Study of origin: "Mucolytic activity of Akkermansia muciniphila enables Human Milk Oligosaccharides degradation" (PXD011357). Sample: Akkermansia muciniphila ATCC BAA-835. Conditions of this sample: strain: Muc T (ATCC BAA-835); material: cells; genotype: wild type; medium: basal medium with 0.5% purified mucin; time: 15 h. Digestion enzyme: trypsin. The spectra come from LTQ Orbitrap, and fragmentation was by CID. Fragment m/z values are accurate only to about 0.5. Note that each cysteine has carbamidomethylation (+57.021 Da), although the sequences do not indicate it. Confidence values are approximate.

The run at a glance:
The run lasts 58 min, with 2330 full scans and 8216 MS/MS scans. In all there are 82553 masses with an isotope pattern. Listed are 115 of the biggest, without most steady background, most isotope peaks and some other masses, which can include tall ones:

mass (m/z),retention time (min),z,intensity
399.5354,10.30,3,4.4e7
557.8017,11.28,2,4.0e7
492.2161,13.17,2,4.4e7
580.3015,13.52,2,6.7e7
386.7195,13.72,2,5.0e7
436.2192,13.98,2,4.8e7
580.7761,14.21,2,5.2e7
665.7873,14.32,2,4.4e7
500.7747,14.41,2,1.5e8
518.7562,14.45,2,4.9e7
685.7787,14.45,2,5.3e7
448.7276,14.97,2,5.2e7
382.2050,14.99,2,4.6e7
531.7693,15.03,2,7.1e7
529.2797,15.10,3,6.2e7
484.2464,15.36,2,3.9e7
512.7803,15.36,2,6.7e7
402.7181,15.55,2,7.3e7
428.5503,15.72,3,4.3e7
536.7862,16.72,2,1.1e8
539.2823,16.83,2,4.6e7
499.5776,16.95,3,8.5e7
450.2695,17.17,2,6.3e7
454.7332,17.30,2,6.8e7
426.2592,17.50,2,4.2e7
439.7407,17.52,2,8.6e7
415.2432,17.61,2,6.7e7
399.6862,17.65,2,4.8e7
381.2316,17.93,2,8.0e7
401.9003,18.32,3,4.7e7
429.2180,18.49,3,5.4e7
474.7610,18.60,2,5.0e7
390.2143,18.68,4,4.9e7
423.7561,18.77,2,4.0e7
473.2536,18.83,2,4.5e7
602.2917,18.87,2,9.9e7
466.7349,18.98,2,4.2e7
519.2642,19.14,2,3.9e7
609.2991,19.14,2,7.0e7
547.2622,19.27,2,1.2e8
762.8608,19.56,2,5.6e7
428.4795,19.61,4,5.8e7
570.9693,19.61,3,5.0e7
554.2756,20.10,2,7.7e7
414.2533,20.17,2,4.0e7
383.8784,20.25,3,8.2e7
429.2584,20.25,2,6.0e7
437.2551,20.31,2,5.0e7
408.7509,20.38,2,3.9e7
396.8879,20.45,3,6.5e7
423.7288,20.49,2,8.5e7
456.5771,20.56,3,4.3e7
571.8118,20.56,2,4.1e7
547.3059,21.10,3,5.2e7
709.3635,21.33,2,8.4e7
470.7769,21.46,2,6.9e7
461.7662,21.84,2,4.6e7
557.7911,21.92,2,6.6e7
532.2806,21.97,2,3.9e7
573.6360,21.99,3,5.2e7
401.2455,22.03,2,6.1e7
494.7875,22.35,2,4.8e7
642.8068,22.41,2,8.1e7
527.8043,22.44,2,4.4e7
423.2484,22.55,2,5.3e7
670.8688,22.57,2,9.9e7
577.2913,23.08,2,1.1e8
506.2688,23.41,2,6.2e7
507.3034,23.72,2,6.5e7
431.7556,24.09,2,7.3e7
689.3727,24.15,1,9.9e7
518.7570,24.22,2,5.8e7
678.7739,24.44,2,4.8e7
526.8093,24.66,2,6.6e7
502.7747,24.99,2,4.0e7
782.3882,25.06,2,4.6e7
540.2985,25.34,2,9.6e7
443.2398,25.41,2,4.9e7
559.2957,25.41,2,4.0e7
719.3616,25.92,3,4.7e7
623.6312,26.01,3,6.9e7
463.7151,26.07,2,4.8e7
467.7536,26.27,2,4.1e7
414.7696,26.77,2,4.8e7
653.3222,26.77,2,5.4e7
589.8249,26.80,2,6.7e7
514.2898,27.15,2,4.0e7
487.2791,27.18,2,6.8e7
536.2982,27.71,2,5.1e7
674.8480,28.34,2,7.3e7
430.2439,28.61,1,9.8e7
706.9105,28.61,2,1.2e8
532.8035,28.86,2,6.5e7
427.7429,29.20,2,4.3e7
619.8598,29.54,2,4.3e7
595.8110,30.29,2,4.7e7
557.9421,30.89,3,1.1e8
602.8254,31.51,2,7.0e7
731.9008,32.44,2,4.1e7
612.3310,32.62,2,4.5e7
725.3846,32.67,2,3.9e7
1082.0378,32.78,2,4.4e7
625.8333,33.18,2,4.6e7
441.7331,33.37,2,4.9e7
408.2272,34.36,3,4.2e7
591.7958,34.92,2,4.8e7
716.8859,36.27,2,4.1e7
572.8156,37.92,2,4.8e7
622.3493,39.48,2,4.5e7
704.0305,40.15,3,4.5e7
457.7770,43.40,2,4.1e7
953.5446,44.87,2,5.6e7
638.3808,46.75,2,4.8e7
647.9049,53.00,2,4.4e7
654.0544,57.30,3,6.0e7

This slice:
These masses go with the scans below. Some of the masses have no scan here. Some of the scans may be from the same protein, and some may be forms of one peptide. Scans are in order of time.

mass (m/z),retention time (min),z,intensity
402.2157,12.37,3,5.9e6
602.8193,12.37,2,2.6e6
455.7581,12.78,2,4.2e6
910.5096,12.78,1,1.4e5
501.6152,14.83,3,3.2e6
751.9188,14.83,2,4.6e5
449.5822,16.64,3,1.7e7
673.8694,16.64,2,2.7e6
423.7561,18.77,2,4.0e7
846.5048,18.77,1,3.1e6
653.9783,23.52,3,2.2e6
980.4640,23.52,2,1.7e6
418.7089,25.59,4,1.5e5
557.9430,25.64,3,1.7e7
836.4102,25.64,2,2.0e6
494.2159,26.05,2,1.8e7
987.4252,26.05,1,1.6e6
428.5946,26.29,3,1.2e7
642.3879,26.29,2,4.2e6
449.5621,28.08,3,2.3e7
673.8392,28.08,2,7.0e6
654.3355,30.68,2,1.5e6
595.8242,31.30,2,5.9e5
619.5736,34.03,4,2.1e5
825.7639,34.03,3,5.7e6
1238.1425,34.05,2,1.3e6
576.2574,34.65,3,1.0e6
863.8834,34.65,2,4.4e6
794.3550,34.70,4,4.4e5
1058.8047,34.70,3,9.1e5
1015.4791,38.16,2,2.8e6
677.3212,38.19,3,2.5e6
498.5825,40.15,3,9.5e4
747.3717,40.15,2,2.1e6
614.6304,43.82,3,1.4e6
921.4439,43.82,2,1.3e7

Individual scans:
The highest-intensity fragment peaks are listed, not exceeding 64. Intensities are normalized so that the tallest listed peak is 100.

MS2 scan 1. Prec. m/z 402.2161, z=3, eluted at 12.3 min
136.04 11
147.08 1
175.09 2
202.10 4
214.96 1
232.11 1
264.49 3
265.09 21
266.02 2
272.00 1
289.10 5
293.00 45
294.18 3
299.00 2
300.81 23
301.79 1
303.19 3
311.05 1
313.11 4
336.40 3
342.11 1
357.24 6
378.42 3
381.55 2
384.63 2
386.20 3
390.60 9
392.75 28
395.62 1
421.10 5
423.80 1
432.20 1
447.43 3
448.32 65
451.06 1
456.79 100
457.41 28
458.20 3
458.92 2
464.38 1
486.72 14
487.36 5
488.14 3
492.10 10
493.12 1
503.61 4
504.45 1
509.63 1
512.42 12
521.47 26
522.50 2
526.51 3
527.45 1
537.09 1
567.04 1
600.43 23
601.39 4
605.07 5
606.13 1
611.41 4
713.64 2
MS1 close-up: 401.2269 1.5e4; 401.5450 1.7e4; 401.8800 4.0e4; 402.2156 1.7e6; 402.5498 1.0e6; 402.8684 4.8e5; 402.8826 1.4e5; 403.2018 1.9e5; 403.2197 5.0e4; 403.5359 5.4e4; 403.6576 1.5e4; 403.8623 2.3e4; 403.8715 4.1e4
Best hit: YEQAIPAEKR
P(correct): 99%
Marked peaks: 136.04 imm(Y); 265.09 a2; 293.00 b2; 300.81 y5++; 357.24 y6++; 392.75 y7++; 421.10 b3; 456.79 y8++; 492.10 b4; 493.12 b4 M+1; 512.42 y9-H2O++; 521.47 y9++; 600.43 y5; 601.39 y5 M+1; 605.07 b5; 606.13 b5 M+1

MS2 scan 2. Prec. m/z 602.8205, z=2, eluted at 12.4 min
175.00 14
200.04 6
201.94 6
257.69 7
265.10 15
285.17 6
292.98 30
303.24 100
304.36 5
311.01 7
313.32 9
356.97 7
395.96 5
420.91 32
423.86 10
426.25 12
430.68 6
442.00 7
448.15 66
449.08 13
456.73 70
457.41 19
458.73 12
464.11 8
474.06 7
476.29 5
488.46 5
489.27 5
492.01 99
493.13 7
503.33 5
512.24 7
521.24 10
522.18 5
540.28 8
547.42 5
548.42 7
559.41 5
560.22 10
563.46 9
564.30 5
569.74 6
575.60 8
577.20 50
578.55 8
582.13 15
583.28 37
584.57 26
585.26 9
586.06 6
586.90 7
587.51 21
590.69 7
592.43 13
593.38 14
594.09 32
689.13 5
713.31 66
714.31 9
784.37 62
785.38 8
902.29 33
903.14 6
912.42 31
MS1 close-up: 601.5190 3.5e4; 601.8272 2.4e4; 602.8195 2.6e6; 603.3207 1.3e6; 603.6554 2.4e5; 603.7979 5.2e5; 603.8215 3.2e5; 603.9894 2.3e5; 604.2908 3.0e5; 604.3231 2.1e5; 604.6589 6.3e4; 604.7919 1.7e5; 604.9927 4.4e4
The same neutral mass as scan 1, at another charge and at about the same time. Recurring here: that scan's b2, b4, y8++ and y9++.
Best hit: YEQAIPAEKR
P(correct): 99%
Marked peaks: 175.00 y1; 265.10 a2; 285.17 y2-H2O; 292.98 b2; 303.24 y2; 456.73 y8++; 464.11 a4; 474.06 b4-H2O; 492.01 b4; 493.13 b4 M+1; 503.33 y4; 521.24 y9++; 594.09 parent-H2O++; 713.31 y6; 714.31 y6 M+1; 784.37 y7; 785.38 y7 M+1; 902.29 b8; 903.14 b8 M+1; 912.42 y8

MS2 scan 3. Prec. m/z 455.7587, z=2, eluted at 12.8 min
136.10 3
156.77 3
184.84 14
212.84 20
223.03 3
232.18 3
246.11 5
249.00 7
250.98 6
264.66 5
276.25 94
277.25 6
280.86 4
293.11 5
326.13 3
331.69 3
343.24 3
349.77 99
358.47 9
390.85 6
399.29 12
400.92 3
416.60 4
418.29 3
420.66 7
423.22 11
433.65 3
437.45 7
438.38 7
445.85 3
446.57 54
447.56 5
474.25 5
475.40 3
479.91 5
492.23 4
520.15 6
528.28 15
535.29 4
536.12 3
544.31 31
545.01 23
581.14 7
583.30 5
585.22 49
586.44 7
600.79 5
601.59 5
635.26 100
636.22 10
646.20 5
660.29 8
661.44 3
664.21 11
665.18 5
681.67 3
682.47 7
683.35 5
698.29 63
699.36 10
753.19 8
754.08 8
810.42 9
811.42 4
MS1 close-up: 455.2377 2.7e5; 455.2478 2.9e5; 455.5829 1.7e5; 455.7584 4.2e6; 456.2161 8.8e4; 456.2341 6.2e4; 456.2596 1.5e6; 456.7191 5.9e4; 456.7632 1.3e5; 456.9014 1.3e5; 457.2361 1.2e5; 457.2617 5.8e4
Best hit: LVIGHDTR
P(correct): 99%
Marked peaks: 212.84 b2; 276.25 y2; 326.13 b3; 349.77 y6++; 399.29 y7++; 446.57 parent-H2O++; 520.15 b5; 528.28 y4; 585.22 y5; 635.26 b6; 636.22 b6 M+1; 698.29 y6; 699.36 y6 M+1

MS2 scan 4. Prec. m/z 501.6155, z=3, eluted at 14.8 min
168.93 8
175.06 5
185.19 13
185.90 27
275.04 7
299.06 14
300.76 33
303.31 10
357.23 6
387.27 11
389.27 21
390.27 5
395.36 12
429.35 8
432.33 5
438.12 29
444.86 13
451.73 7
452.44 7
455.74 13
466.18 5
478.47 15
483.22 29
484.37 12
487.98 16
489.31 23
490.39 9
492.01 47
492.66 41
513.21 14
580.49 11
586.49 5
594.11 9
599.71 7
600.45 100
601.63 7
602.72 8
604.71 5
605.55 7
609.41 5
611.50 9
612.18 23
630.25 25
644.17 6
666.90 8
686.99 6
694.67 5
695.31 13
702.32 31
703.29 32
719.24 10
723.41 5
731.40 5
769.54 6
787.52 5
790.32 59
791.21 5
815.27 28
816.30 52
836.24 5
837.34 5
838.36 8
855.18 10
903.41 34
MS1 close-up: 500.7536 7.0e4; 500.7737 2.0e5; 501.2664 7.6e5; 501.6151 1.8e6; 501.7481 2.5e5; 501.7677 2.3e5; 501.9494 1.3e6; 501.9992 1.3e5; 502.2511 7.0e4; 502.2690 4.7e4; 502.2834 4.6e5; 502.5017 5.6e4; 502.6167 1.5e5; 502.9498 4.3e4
Compared with scan 1, the neutral mass is about 298.20 Da heavier. Recurring here: that scan's y5, y5++ and y6++. Moved by the same mass: scan 1's b3 to 719.24 (b6 here), b4 to 790.32 (b7 here), b5 to 903.41 (b8 here).
Best hit: LGKYEQAIPAEKR
P(correct): 99%
Marked peaks: 175.06 y1; 299.06 b3; 300.76 y5++; 303.31 y2; 357.23 y6++; 432.33 y3; 452.44 b8++; 600.45 y5; 601.63 y5 M+1; 602.72 y10++; 666.90 y11++; 695.31 y12++ or y6-H2O; 719.24 b6; 790.32 b7; 791.21 b7 M+1; 903.41 b8

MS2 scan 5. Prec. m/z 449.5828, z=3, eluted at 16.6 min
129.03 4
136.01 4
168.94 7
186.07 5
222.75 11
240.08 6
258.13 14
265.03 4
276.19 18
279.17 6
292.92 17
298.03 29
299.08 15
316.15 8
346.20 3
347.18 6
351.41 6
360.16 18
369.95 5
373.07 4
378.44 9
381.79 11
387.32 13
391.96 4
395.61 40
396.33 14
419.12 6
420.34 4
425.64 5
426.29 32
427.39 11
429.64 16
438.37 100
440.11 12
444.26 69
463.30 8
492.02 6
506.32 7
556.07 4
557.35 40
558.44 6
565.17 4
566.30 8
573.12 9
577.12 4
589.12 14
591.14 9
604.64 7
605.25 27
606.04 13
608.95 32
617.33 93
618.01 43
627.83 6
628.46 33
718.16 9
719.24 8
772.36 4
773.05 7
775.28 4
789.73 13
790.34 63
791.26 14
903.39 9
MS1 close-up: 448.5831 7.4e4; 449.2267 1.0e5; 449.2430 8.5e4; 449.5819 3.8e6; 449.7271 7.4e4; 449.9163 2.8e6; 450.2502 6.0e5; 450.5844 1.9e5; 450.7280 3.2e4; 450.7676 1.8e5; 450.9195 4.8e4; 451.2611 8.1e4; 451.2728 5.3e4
Against scan 4, this peptide measures about 156.10 Da lighter. The peaks in common include that scan's b7 and b8. Shifted by that mass, divided by the ion's charge: scan 4's y3 to 276.19 (y2 here), y5 to 444.26 (y4 here), y6++ to 279.17 (y5++ here), y11++ to 589.12 (y10++ here).
Best hit: LGKYEQAIPAEK
P(correct): 99%
Marked peaks: 136.01 imm(Y); 222.75 y4++ or b4-H2O++; 258.13 y2-H2O; 276.19 y2; 279.17 y5++; 347.18 y3; 360.16 b6++; 395.61 b7++; 426.29 y4-H2O; 427.39 y4-H2O M+1; 444.26 y4; 557.35 y5; 558.44 y5 M+1; 589.12 y10++; 617.33 y11++; 628.46 y6; 790.34 b7; 791.26 b7 M+1; 903.39 b8

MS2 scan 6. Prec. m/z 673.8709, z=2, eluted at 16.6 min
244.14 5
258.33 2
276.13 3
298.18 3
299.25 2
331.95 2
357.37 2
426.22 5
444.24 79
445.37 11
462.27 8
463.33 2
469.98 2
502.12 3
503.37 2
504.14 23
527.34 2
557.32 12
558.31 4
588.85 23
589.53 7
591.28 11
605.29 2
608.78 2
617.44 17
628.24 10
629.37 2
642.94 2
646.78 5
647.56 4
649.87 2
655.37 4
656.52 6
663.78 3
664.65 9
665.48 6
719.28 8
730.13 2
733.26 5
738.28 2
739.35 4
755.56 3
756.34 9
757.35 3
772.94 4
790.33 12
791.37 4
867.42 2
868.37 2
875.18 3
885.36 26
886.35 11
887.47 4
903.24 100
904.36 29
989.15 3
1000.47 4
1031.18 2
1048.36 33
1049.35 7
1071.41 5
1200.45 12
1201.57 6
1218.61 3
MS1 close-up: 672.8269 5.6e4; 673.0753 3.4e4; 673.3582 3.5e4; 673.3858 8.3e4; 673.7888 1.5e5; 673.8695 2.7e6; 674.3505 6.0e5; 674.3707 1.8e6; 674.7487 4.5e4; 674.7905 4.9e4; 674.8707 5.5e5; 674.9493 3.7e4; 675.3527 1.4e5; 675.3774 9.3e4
Same neutral mass as scan 5, in a different charge state and at about the same time. The peaks in common include that scan's b7, b8, y2, y4, y5, y6, y10++ and y11++.
Best hit: LGKYEQAIPAEK
P(correct): 99%
Marked peaks: 276.13 y2; 426.22 y4-H2O; 444.24 y4; 445.37 y4 M+1; 462.27 b4; 463.33 b4 M+1; 557.32 y5; 558.31 y5 M+1; 588.85 y10++; 591.28 b5; 617.44 y11++; 628.24 y6; 629.37 y6 M+1; 664.65 parent-H2O++; 719.28 b6; 738.28 y7-H2O; 739.35 y7-NH3; 756.34 y7; 757.35 y7 M+1; 790.33 b7; 791.37 b7 M+1; 867.42 y8-H2O; 868.37 y8-NH3; 885.36 y8; 903.24 b8; 904.36 b8 M+1; 1000.47 b9; 1048.36 y9; 1049.35 y9 M+1; 1071.41 b10; 1200.45 b11; 1201.57 b11 M+1

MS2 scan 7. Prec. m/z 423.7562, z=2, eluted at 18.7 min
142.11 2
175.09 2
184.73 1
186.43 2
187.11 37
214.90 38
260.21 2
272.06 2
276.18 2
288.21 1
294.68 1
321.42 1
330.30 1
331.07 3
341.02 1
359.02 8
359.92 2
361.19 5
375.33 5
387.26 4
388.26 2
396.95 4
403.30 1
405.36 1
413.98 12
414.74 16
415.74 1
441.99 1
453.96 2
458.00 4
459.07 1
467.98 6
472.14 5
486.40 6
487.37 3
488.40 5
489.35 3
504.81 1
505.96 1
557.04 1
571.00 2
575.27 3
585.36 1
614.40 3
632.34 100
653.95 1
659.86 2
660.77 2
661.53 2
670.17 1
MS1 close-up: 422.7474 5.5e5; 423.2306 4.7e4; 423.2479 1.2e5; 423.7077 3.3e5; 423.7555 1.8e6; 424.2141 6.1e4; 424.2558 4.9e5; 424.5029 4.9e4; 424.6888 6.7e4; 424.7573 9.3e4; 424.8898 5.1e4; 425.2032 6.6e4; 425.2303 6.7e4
Best hit: TIGSIVTR
P(correct): 99%
Marked peaks: 175.09 y1; 187.11 a2; 214.90 b2; 272.06 b3; 276.18 y2; 359.02 b4; 359.92 b4 M+1; 375.33 y3; 414.74 parent-H2O++; 472.14 b5; 488.40 y4; 575.27 y5; 614.40 y6-H2O; 632.34 y6

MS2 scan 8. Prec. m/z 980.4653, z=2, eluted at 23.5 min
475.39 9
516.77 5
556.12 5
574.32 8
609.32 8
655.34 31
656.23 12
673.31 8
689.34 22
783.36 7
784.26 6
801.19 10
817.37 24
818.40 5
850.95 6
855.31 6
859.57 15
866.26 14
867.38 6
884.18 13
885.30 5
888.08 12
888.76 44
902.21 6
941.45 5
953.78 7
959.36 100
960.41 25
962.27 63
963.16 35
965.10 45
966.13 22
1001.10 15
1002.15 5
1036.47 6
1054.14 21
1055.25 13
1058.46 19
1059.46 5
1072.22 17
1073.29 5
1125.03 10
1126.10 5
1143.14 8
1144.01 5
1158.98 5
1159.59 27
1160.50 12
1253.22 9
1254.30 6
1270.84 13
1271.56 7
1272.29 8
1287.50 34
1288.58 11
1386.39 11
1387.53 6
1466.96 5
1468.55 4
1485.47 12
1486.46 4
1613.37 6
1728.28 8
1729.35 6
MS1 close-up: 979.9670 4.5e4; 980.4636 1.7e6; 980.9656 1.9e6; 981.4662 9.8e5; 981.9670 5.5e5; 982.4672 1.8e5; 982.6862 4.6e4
Best hit: ELGCNVQTVAAQDVQDGR
P(correct): 99%
Marked peaks: 475.39 y4; 655.34 b6-H2O; 673.31 b6; 689.34 y6; 783.36 b7-H2O; 801.19 b7; 817.37 y7; 818.40 y7 M+1; 859.57 y16++; 884.18 b8-H2O; 888.08 y8; 902.21 b8; 941.45 y9-H2O; 959.36 y9; 960.41 y9 M+1; 1058.46 y10; 1059.46 y10 M+1; 1072.22 b10; 1073.29 b10 M+1; 1159.59 y11; 1160.50 y11 M+1; 1271.56 b12; 1287.50 y12; 1288.58 y12 M+1; 1386.39 b13 or y13; 1468.55 b14-NH3; 1485.47 b14; 1486.46 b14 M+1

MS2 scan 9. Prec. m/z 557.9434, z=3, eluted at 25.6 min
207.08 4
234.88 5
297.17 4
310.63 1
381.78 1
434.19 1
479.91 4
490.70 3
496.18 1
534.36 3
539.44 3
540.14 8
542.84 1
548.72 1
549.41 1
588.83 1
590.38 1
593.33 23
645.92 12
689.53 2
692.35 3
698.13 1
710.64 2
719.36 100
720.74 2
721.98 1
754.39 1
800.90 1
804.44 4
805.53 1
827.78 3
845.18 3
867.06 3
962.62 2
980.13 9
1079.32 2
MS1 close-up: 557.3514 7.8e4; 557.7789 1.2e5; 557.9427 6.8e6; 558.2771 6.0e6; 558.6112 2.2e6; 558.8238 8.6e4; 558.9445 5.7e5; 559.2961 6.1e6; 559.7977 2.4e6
Best hit: AYFNDGAQLVPPHDK
P(correct): 99%
Marked peaks: 207.08 a2; 234.88 b2; 297.17 y5++; 479.91 y13+++; 490.70 b9++; 534.36 y14+++; 540.14 b10++; 593.33 y5; 645.92 y12++; 692.35 y6; 719.36 y13++; 867.06 b8; 980.13 b9; 1079.32 b10

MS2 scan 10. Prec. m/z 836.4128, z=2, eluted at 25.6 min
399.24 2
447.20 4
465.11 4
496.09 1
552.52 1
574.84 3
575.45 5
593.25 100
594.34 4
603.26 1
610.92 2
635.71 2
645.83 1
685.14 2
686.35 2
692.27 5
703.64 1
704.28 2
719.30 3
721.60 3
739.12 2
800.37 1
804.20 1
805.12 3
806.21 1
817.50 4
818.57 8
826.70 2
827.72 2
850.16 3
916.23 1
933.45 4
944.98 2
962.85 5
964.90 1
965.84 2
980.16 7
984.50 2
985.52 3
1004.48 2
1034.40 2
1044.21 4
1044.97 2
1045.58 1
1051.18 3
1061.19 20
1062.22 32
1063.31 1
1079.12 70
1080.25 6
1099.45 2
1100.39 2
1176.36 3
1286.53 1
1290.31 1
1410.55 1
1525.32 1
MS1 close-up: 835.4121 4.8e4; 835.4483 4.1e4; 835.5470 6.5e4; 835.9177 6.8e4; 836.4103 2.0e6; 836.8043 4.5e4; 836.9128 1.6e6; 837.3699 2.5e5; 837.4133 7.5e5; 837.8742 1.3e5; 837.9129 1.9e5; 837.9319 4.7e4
Same neutral mass as scan 9, in a different charge state and at about the same time. Recurring here: that scan's b9, b10, y5, y6 and y13++.
Best hit: AYFNDGAQLVPPHDK
P(correct): 99%
Marked peaks: 593.25 y5; 594.34 y5 M+1; 692.27 y6; 719.30 y13++; 739.12 b7; 805.12 y7; 806.21 y7 M+1; 850.16 b8-NH3; 933.45 y8; 980.16 b9; 1044.21 y10-NH3; 1061.19 b10-H2O or y10; 1062.22 b10-NH3; 1063.31 b10-NH3 M+1; 1079.12 b10; 1080.25 b10 M+1

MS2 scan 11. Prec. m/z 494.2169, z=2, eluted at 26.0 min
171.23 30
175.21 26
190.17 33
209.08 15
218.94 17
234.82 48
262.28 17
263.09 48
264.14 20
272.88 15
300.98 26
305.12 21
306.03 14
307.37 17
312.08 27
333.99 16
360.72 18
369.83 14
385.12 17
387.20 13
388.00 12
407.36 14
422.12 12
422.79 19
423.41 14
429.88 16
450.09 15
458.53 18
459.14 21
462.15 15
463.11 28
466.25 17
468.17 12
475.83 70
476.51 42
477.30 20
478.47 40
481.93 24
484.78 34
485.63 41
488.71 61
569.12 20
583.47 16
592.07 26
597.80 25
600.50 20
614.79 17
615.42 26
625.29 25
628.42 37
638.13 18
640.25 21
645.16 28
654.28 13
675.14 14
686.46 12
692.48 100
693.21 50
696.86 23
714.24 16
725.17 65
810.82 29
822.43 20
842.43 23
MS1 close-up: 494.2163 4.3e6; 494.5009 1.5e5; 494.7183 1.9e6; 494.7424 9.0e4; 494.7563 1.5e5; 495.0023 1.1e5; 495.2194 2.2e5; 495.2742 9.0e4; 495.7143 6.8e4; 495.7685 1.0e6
Best hit: DFAEFCAK
P(correct): 85%
Also possible: none of these (confidence 15%)
Marked peaks: 234.82 a2; 263.09 b2; 333.99 b3; 463.11 b4; 484.78 parent-H2O++; 654.28 y5; 725.17 y6

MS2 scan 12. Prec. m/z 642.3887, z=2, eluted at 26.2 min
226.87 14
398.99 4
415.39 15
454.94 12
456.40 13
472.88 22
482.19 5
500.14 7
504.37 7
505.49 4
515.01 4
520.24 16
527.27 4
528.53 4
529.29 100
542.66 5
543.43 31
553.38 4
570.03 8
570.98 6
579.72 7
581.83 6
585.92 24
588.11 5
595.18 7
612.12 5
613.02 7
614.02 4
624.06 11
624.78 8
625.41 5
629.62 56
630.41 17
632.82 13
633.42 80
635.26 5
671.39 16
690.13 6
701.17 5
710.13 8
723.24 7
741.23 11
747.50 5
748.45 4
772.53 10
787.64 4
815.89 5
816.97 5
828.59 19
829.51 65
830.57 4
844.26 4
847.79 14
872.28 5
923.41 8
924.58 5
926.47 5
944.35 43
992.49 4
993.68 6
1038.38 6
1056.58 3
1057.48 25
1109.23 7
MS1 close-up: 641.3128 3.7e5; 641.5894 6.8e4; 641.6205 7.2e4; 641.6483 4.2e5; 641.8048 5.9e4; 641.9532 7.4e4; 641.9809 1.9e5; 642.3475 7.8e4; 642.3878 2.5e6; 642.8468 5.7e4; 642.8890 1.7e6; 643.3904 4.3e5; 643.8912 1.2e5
Best hit: LLLDGTKSPIAR
P(correct): 99%
Marked peaks: 226.87 b2; 415.39 y8++; 456.40 y4; 472.88 y9++; 520.24 y10-H2O++ or b10++; 529.29 y10++; 543.43 y5; 585.92 y11++; 595.18 b6-H2O; 633.42 parent-H2O++; 671.39 y6; 741.23 b7; 772.53 y7; 828.59 b8; 829.51 y8; 830.57 y8 M+1; 926.47 y9-H2O; 944.35 y9; 1057.48 y10

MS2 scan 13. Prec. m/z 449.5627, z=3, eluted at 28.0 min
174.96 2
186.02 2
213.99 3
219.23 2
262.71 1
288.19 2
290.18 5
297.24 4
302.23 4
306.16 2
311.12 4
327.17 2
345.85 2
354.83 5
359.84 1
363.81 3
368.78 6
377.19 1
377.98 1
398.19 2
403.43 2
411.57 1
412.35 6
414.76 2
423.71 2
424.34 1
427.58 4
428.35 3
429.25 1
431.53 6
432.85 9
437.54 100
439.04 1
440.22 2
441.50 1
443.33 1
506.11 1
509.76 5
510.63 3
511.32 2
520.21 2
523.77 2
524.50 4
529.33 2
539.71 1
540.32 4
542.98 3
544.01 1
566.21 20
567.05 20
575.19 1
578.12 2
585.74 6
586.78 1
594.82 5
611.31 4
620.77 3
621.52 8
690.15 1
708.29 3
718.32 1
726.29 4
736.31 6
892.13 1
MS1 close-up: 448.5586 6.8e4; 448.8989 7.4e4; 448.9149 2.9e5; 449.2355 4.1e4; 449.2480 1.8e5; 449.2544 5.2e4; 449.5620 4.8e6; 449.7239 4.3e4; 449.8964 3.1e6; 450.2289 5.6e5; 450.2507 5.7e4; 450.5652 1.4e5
Best hit: GTLHVLDSSFDR
P(correct): 99%
Marked peaks: 290.18 y2; 363.81 y6++; 368.78 b7++; 412.35 b8++; 437.54 y3; 594.82 y10++; 611.31 y5; 621.52 b6; 726.29 y6; 736.31 b7

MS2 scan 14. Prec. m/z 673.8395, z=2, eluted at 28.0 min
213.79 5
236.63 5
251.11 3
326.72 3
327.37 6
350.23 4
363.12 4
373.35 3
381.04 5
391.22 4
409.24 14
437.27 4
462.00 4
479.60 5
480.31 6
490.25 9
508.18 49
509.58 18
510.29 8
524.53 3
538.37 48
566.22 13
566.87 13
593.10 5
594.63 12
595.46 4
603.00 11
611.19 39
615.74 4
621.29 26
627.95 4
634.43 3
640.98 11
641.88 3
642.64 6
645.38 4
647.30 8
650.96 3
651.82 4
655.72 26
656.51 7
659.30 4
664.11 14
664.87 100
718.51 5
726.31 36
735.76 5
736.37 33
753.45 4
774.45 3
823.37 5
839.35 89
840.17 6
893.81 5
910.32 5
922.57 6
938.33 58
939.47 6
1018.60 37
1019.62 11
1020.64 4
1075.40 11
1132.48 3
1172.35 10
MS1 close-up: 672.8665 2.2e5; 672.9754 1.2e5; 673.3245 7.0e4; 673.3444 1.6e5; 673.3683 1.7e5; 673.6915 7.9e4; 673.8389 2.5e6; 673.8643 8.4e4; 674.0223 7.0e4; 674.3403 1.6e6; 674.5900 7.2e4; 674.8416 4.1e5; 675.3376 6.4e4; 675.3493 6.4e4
The same neutral mass as scan 13, in a different charge state and at about the same time. Shared peaks include that scan's b6, b7, y3, y5, y6 and y10++.
Best hit: GTLHVLDSSFDR
P(correct): 99%
Marked peaks: 391.22 b4-H2O; 409.24 b4; 437.27 y3; 480.31 a5; 490.25 b5-H2O; 508.18 b5; 538.37 y9++; 593.10 y5-H2O; 594.63 y10++; 611.19 y5; 621.29 b6; 645.38 y11++; 664.87 parent-H2O++; 726.31 y6; 736.37 b7; 823.37 b8; 839.35 y7; 840.17 y7 M+1; 910.32 b9; 938.33 y8; 939.47 y8 M+1; 1075.40 y9; 1172.35 b11

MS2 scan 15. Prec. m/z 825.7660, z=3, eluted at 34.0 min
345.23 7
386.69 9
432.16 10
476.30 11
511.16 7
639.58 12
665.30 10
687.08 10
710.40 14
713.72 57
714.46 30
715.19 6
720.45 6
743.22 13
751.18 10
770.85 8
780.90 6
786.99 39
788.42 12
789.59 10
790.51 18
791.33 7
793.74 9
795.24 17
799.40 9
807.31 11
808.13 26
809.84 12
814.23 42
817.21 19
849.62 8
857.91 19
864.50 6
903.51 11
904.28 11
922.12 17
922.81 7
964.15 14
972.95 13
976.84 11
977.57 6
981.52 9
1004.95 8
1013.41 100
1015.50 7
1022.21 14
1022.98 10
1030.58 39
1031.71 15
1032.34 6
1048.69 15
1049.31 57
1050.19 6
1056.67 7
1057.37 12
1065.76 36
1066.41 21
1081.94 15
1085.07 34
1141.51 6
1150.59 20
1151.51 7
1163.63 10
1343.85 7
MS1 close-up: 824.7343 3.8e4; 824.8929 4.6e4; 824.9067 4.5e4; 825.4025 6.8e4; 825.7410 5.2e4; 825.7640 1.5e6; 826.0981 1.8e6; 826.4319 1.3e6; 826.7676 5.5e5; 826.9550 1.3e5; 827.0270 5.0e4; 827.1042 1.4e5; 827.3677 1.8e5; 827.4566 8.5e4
Best hit: IAALAASYSSNPPTEVDGVTVSGIR
P(correct): 90%
Marked peaks: 345.23 y3; 432.16 y4; 511.16 b6; 665.30 y13++; 713.72 y14++; 770.85 y15++; 786.99 b16++; 788.42 y8; 814.23 y16++; 857.91 y17++; 903.51 y9; 922.81 b19++; 964.15 b20-H2O++; 972.95 b20++; 1013.41 b21-H2O++; 1049.31 b11; 1050.19 b11 M+1; 1065.76 b22++

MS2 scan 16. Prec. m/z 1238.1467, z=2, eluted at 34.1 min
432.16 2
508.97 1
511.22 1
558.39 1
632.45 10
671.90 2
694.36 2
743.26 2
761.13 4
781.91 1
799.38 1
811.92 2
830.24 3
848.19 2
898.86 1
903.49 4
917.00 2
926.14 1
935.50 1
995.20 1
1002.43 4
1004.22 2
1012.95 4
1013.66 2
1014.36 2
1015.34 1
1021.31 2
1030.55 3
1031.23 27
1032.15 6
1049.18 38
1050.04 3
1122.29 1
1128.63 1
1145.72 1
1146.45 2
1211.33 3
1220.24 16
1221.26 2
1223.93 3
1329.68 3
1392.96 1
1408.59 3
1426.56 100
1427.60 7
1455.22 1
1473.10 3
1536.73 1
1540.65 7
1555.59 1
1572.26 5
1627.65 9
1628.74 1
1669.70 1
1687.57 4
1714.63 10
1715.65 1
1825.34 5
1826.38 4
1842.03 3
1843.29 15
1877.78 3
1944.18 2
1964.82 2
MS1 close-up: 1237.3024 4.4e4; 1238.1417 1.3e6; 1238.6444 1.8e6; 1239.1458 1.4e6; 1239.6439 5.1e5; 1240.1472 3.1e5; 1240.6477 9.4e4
Same neutral mass as scan 15, at another charge and at about the same time. The peaks in common include that scan's b11, y4 and y9.
Best hit: IAALAASYSSNPPTEVDGVTVSGIR
P(correct): 99%
Marked peaks: 432.16 y4; 632.45 y6; 743.26 b8-H2O; 761.13 b8; 830.24 b9-H2O; 903.49 y9; 1002.43 y10; 1021.31 a11; 1031.23 b11-H2O; 1032.15 b11-H2O M+1; 1049.18 b11; 1050.04 b11 M+1; 1146.45 b12; 1329.68 y13; 1408.59 y14-H2O; 1426.56 y14; 1427.60 y14 M+1; 1540.65 y15; 1627.65 y16; 1628.74 y16 M+1; 1687.57 b17; 1714.63 y17; 1715.65 y17 M+1; 1877.78 y18; 1964.82 y19

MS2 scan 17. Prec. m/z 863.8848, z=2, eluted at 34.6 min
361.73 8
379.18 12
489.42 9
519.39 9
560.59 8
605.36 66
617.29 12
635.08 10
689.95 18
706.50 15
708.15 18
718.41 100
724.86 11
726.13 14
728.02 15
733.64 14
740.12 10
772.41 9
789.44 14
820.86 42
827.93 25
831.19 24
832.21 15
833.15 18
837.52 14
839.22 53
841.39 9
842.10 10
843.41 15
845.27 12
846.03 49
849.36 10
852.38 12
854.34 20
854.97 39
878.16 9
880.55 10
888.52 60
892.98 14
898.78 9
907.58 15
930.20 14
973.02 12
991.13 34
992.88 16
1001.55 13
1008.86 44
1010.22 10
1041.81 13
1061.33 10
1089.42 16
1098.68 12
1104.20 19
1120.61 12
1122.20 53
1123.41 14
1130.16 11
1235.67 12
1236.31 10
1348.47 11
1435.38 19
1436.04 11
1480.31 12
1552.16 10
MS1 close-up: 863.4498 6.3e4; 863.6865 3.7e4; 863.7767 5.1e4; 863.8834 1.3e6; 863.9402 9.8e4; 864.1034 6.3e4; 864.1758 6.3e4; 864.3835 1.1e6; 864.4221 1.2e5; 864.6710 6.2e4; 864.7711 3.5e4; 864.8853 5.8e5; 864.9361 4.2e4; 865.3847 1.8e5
Best hit: CMSMSELGIINDSNR
P(correct): 99%
Marked peaks: 379.18 b3; 605.36 y5; 708.15 b6-H2O; 718.41 y6 or y13++; 726.13 b6; 831.19 y7; 832.21 y7 M+1; 839.22 b7; 854.97 parent-H2O++; 878.16 b8-H2O; 888.52 y8; 1001.55 y9; 1122.20 b10; 1236.31 b11; 1348.47 y12; 1435.38 y13

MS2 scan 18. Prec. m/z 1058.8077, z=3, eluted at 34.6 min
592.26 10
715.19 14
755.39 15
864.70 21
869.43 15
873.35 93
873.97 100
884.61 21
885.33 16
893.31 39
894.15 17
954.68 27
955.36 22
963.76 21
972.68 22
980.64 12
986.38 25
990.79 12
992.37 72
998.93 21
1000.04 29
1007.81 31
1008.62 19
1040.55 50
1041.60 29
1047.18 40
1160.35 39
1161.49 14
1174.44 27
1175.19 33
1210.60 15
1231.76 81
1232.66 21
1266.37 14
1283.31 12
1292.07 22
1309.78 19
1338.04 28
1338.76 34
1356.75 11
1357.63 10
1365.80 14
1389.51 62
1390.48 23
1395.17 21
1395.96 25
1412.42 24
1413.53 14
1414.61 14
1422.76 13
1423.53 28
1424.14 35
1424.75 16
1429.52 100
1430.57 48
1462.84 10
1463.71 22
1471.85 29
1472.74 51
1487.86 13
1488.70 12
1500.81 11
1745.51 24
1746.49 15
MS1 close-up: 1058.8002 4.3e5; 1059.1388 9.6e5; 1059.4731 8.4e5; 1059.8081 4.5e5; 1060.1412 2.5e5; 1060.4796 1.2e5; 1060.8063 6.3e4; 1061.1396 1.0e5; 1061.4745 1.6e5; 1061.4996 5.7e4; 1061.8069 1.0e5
Best hit: AEQGNGGVNGRPEYPCVGTACMNYFNVGR
P(correct): 99%
Marked peaks: 592.26 y5; 715.19 b14++; 755.39 y6; 869.43 y7; 873.35 y15++; 893.31 b17++; 954.68 y16++; 972.68 b19++; 992.37 y27+++; 998.93 b20-H2O++; 1007.81 b20++; 1040.55 b11; 1041.60 b11 M+1; 1160.35 y9; 1161.49 y9 M+1; 1174.44 y20++; 1210.60 b23++; 1231.76 y21++; 1266.37 b13; 1292.07 b24++; 1309.78 y23++; 1338.04 y24++; 1365.80 b25++; 1389.51 y12; 1390.48 y12 M+1; 1395.17 y25++; 1422.76 b26++; 1423.53 y26++; 1429.52 b14; 1430.57 b14 M+1; 1487.86 y27++; 1500.81 b28++; 1745.51 y15; 1746.49 y15 M+1

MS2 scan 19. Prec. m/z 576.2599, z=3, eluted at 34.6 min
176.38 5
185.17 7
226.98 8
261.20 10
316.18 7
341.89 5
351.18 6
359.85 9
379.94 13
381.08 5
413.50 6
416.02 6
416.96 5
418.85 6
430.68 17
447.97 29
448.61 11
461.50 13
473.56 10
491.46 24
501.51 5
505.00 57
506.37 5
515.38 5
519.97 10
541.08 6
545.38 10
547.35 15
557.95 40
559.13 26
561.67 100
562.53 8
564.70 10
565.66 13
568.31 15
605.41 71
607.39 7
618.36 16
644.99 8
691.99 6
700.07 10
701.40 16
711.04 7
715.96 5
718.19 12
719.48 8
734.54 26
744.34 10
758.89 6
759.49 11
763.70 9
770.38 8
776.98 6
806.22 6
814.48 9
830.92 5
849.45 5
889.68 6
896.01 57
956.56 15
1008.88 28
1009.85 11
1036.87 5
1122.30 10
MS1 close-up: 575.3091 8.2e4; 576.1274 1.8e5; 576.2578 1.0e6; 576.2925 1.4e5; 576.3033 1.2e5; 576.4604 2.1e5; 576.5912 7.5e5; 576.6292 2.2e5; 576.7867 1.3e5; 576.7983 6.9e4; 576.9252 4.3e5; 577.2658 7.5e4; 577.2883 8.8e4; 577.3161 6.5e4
Best hit: CMSMSELGIINDSNR
P(correct): 90%
Marked peaks: 351.18 a3; 359.85 y6++; 448.61 b8++; 491.46 y4; 501.51 y9++; 505.00 b9++; 561.67 b10++; 605.41 y5; 701.40 y6-NH3; 711.04 b13-H2O++; 776.98 b14++; 814.48 y7-NH3

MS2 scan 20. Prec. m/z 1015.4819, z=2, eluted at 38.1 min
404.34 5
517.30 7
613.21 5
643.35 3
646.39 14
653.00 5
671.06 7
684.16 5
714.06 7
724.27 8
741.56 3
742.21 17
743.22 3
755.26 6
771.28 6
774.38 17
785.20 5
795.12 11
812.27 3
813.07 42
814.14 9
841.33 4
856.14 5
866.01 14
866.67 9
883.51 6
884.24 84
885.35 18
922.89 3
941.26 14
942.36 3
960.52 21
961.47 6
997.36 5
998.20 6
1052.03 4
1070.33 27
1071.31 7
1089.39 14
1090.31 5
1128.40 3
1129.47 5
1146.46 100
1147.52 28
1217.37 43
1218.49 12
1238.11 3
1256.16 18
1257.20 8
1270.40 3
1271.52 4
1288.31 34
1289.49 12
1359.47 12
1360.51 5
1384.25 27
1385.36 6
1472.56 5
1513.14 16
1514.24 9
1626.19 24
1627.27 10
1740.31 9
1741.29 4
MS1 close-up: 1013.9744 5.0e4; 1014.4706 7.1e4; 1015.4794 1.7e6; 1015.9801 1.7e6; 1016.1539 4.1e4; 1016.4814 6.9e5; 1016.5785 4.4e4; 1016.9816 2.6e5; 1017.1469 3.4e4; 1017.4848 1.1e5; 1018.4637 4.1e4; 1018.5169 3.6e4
Best hit: EAVEELAAAGEWQELNDR
P(correct): 99%
Marked peaks: 517.30 y4; 643.35 a6; 646.39 y5; 653.00 b6-H2O; 671.06 b6; 714.06 a7; 724.27 b7-H2O; 742.21 b7; 743.22 b7 M+1; 774.38 y6; 785.20 a8; 795.12 b8-H2O; 813.07 b8; 814.14 b8 M+1; 866.01 y15++; 884.24 b9; 885.35 b9 M+1; 941.26 b10; 960.52 y7; 961.47 y7 M+1; 1070.33 b11; 1089.39 y8; 1090.31 y8 M+1; 1128.40 y9-H2O; 1129.47 y9-NH3; 1146.46 y9; 1147.52 y9 M+1; 1217.37 y10; 1218.49 y10 M+1; 1270.40 y11-H2O; 1271.52 y11-NH3; 1288.31 y11; 1289.49 y11 M+1; 1359.47 y12; 1360.51 y12 M+1; 1384.25 b13; 1385.36 b13 M+1; 1472.56 y13

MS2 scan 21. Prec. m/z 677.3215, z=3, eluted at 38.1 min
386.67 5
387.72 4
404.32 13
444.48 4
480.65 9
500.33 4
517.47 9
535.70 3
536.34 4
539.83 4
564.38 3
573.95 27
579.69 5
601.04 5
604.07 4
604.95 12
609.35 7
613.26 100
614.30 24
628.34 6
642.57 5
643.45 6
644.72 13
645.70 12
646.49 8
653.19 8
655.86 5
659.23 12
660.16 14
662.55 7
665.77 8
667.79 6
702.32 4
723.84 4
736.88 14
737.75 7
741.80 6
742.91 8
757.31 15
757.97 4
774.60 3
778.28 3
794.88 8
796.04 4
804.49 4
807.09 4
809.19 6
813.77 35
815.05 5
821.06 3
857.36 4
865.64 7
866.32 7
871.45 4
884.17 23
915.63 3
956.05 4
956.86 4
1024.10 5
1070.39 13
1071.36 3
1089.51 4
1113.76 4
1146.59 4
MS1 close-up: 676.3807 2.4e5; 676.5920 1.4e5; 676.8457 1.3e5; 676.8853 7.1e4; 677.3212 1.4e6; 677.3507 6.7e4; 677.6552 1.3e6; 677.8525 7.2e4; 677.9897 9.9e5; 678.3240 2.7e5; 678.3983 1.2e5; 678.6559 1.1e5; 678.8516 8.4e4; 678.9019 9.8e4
The same neutral mass as scan 20, at another charge and at about the same time. The peaks in common include scan 20's b11, y4, y6, y8 and y9.
Best hit: EAVEELAAAGEWQELNDR
P(correct): 99%
Marked peaks: 404.32 y3; 517.47 y4; 573.95 y9++; 644.72 y11++; 736.88 y13++; 757.31 b14++ or y6-NH3; 774.60 y6; 813.77 b15++ or b8; 915.63 y16++; 1070.39 b11; 1071.36 b11 M+1; 1089.51 y8; 1146.59 y9

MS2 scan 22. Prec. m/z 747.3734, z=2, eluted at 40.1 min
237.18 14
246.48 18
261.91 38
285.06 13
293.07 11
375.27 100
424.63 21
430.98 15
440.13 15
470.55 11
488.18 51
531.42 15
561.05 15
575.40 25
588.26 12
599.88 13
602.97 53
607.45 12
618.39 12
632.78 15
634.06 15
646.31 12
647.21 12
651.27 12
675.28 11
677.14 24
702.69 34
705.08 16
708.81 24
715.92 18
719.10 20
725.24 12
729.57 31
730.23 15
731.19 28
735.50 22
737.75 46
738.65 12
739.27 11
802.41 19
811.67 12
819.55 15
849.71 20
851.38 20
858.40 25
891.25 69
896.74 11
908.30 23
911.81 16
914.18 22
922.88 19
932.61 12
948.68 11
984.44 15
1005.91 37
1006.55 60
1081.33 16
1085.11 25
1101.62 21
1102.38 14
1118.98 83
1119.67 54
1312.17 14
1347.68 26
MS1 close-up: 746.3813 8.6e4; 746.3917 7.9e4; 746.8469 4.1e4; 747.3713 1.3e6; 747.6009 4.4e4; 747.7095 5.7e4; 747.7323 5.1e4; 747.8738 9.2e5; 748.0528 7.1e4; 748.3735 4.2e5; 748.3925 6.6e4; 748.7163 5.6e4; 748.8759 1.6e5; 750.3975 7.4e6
Best hit: M[Oxidation]NILDESLMNAVK
P(correct): 99%
Marked peaks: 261.91 b2; 375.27 b3; 488.18 b4; 575.40 a5; 675.28 y6; 802.41 b7-NH3; 891.25 y8; 932.61 b8; 1006.55 y9; 1101.62 y10-H2O; 1119.67 y10; 1347.68 b12

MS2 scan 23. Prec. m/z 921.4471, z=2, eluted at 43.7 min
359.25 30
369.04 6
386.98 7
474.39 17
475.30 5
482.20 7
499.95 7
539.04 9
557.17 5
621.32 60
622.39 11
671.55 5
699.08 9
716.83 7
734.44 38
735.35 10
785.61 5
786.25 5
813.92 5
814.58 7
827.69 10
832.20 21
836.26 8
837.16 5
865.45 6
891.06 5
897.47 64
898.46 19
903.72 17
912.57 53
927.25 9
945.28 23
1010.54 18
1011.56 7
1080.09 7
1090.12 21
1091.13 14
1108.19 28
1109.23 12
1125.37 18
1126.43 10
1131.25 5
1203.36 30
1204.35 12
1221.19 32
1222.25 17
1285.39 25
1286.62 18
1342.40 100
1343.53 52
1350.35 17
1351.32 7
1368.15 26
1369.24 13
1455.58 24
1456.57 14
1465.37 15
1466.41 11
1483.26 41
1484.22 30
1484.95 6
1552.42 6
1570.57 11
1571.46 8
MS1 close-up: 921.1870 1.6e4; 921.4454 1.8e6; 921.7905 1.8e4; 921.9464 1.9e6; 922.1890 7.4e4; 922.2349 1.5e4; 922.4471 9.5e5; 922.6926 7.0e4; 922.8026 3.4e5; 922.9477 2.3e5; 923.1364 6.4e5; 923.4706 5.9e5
Best hit: IGTDLGCDIYLFDSPR
P(correct): 99%
Marked peaks: 359.25 y3; 369.04 b4-H2O; 386.98 b4; 482.20 b5-H2O; 499.95 b5; 539.04 b6-H2O; 557.17 b6; 621.32 y5; 622.39 y5 M+1; 671.55 y11++; 699.08 b7-H2O; 734.44 y6; 735.35 y6 M+1; 832.20 b8; 836.26 y14++; 897.47 y7; 898.46 y7 M+1; 912.57 parent-H2O++; 927.25 b9-H2O; 945.28 b9; 1010.54 y8; 1011.56 y8 M+1; 1108.19 b10; 1109.23 b10 M+1; 1125.37 y9; 1126.43 y9 M+1; 1203.36 b11-H2O; 1204.35 b11-H2O M+1; 1221.19 b11; 1222.25 b11 M+1; 1285.39 y10; 1342.40 y11; 1343.53 y11 M+1; 1350.35 b12-H2O; 1351.32 b12-H2O M+1; 1455.58 y12; 1456.57 y12 M+1; 1483.26 b13; 1484.22 b13 M+1; 1570.57 y13 or b14

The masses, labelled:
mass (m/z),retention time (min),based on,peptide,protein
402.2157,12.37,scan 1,YEQAIPAEKR,Phosphoglucomutase/phosphomannomutase alpha/beta/alpha domain I (B2ULV5)
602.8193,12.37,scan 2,YEQAIPAEKR,Phosphoglucomutase/phosphomannomutase alpha/beta/alpha domain I (B2ULV5)
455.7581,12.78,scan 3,LVIGHDTR,Phosphoglucomutase/phosphomannomutase alpha/beta/alpha domain I (B2ULV5)
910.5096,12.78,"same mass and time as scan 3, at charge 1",LVIGHDTR,Phosphoglucomutase/phosphomannomutase alpha/beta/alpha domain I (B2ULV5)
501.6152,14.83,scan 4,LGKYEQAIPAEKR,Phosphoglucomutase/phosphomannomutase alpha/beta/alpha domain I (B2ULV5)
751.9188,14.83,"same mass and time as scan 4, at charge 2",LGKYEQAIPAEKR,Phosphoglucomutase/phosphomannomutase alpha/beta/alpha domain I (B2ULV5)
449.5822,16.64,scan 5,LGKYEQAIPAEK,Phosphoglucomutase/phosphomannomutase alpha/beta/alpha domain I (B2ULV5)
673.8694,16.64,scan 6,LGKYEQAIPAEK,Phosphoglucomutase/phosphomannomutase alpha/beta/alpha domain I (B2ULV5)
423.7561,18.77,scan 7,TIGSIVTR,Phosphoglucomutase/phosphomannomutase alpha/beta/alpha domain I (B2ULV5)
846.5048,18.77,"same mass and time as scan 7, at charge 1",TIGSIVTR,Phosphoglucomutase/phosphomannomutase alpha/beta/alpha domain I (B2ULV5)
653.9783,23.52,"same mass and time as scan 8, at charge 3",ELGCNVQTVAAQDVQDGR,Phosphoglucomutase/phosphomannomutase alpha/beta/alpha domain I (B2ULV5)
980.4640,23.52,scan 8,ELGCNVQTVAAQDVQDGR,Phosphoglucomutase/phosphomannomutase alpha/beta/alpha domain I (B2ULV5)
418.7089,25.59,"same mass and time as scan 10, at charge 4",AYFNDGAQLVPPHDK,Phosphoglucomutase/phosphomannomutase alpha/beta/alpha domain I (B2ULV5)
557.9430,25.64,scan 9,AYFNDGAQLVPPHDK,Phosphoglucomutase/phosphomannomutase alpha/beta/alpha domain I (B2ULV5)
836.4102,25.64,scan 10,AYFNDGAQLVPPHDK,Phosphoglucomutase/phosphomannomutase alpha/beta/alpha domain I (B2ULV5)
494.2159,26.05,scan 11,DFAEFCAK,Phosphoglucomutase/phosphomannomutase alpha/beta/alpha domain I (B2ULV5)
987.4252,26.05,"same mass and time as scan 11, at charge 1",DFAEFCAK,Phosphoglucomutase/phosphomannomutase alpha/beta/alpha domain I (B2ULV5)
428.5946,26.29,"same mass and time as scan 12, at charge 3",LLLDGTKSPIAR,Phosphoglucomutase/phosphomannomutase alpha/beta/alpha domain I (B2ULV5)
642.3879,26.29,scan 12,LLLDGTKSPIAR,Phosphoglucomutase/phosphomannomutase alpha/beta/alpha domain I (B2ULV5)
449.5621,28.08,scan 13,GTLHVLDSSFDR,Phosphoglucomutase/phosphomannomutase alpha/beta/alpha domain I (B2ULV5)
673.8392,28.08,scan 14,GTLHVLDSSFDR,Phosphoglucomutase/phosphomannomutase alpha/beta/alpha domain I (B2ULV5)
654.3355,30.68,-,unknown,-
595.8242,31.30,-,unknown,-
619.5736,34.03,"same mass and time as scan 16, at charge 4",IAALAASYSSNPPTEVDGVTVSGIR,Phosphoglucomutase/phosphomannomutase alpha/beta/alpha domain I (B2ULV5)
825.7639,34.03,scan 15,IAALAASYSSNPPTEVDGVTVSGIR,Phosphoglucomutase/phosphomannomutase alpha/beta/alpha domain I (B2ULV5)
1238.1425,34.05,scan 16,IAALAASYSSNPPTEVDGVTVSGIR,Phosphoglucomutase/phosphomannomutase alpha/beta/alpha domain I (B2ULV5)
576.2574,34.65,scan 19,CMSMSELGIINDSNR,Phosphoglucomutase/phosphomannomutase alpha/beta/alpha domain I (B2ULV5)
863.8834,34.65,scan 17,CMSMSELGIINDSNR,Phosphoglucomutase/phosphomannomutase alpha/beta/alpha domain I (B2ULV5)
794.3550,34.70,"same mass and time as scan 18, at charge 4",AEQGNGGVNGRPEYPCVGTACMNYFNVGR,Phosphoglucomutase/phosphomannomutase alpha/beta/alpha domain I (B2ULV5)
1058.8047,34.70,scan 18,AEQGNGGVNGRPEYPCVGTACMNYFNVGR,Phosphoglucomutase/phosphomannomutase alpha/beta/alpha domain I (B2ULV5)
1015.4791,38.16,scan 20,EAVEELAAAGEWQELNDR,Phosphoglucomutase/phosphomannomutase alpha/beta/alpha domain I (B2ULV5)
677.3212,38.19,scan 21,EAVEELAAAGEWQELNDR,Phosphoglucomutase/phosphomannomutase alpha/beta/alpha domain I (B2ULV5)
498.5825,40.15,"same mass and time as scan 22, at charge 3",M[Oxidation]NILDESLMNAVK,Phosphoglucomutase/phosphomannomutase alpha/beta/alpha domain I (B2ULV5)
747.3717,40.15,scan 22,M[Oxidation]NILDESLMNAVK,Phosphoglucomutase/phosphomannomutase alpha/beta/alpha domain I (B2ULV5)
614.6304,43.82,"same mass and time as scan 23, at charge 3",IGTDLGCDIYLFDSPR,Phosphoglucomutase/phosphomannomutase alpha/beta/alpha domain I (B2ULV5)
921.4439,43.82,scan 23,IGTDLGCDIYLFDSPR,Phosphoglucomutase/phosphomannomutase alpha/beta/alpha domain I (B2ULV5)

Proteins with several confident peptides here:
- Scans 1, 2, 3, 4, 5, 6, 7, 8, 9, 10, 11, 12, 13, 14, 15, 16, 17, 18, 19, 20, 21, 22 and 23: 16 peptides of Phosphoglucomutase/phosphomannomutase alpha/beta/alpha domain I (Amuc_0155, B2ULV5). These scans cover residues 8-20, 34-63, 79-115, 139-146, 151-174, 208-222, 245-256, 298-315, 383-397, 437-449 and 545-569 of its 651 residues.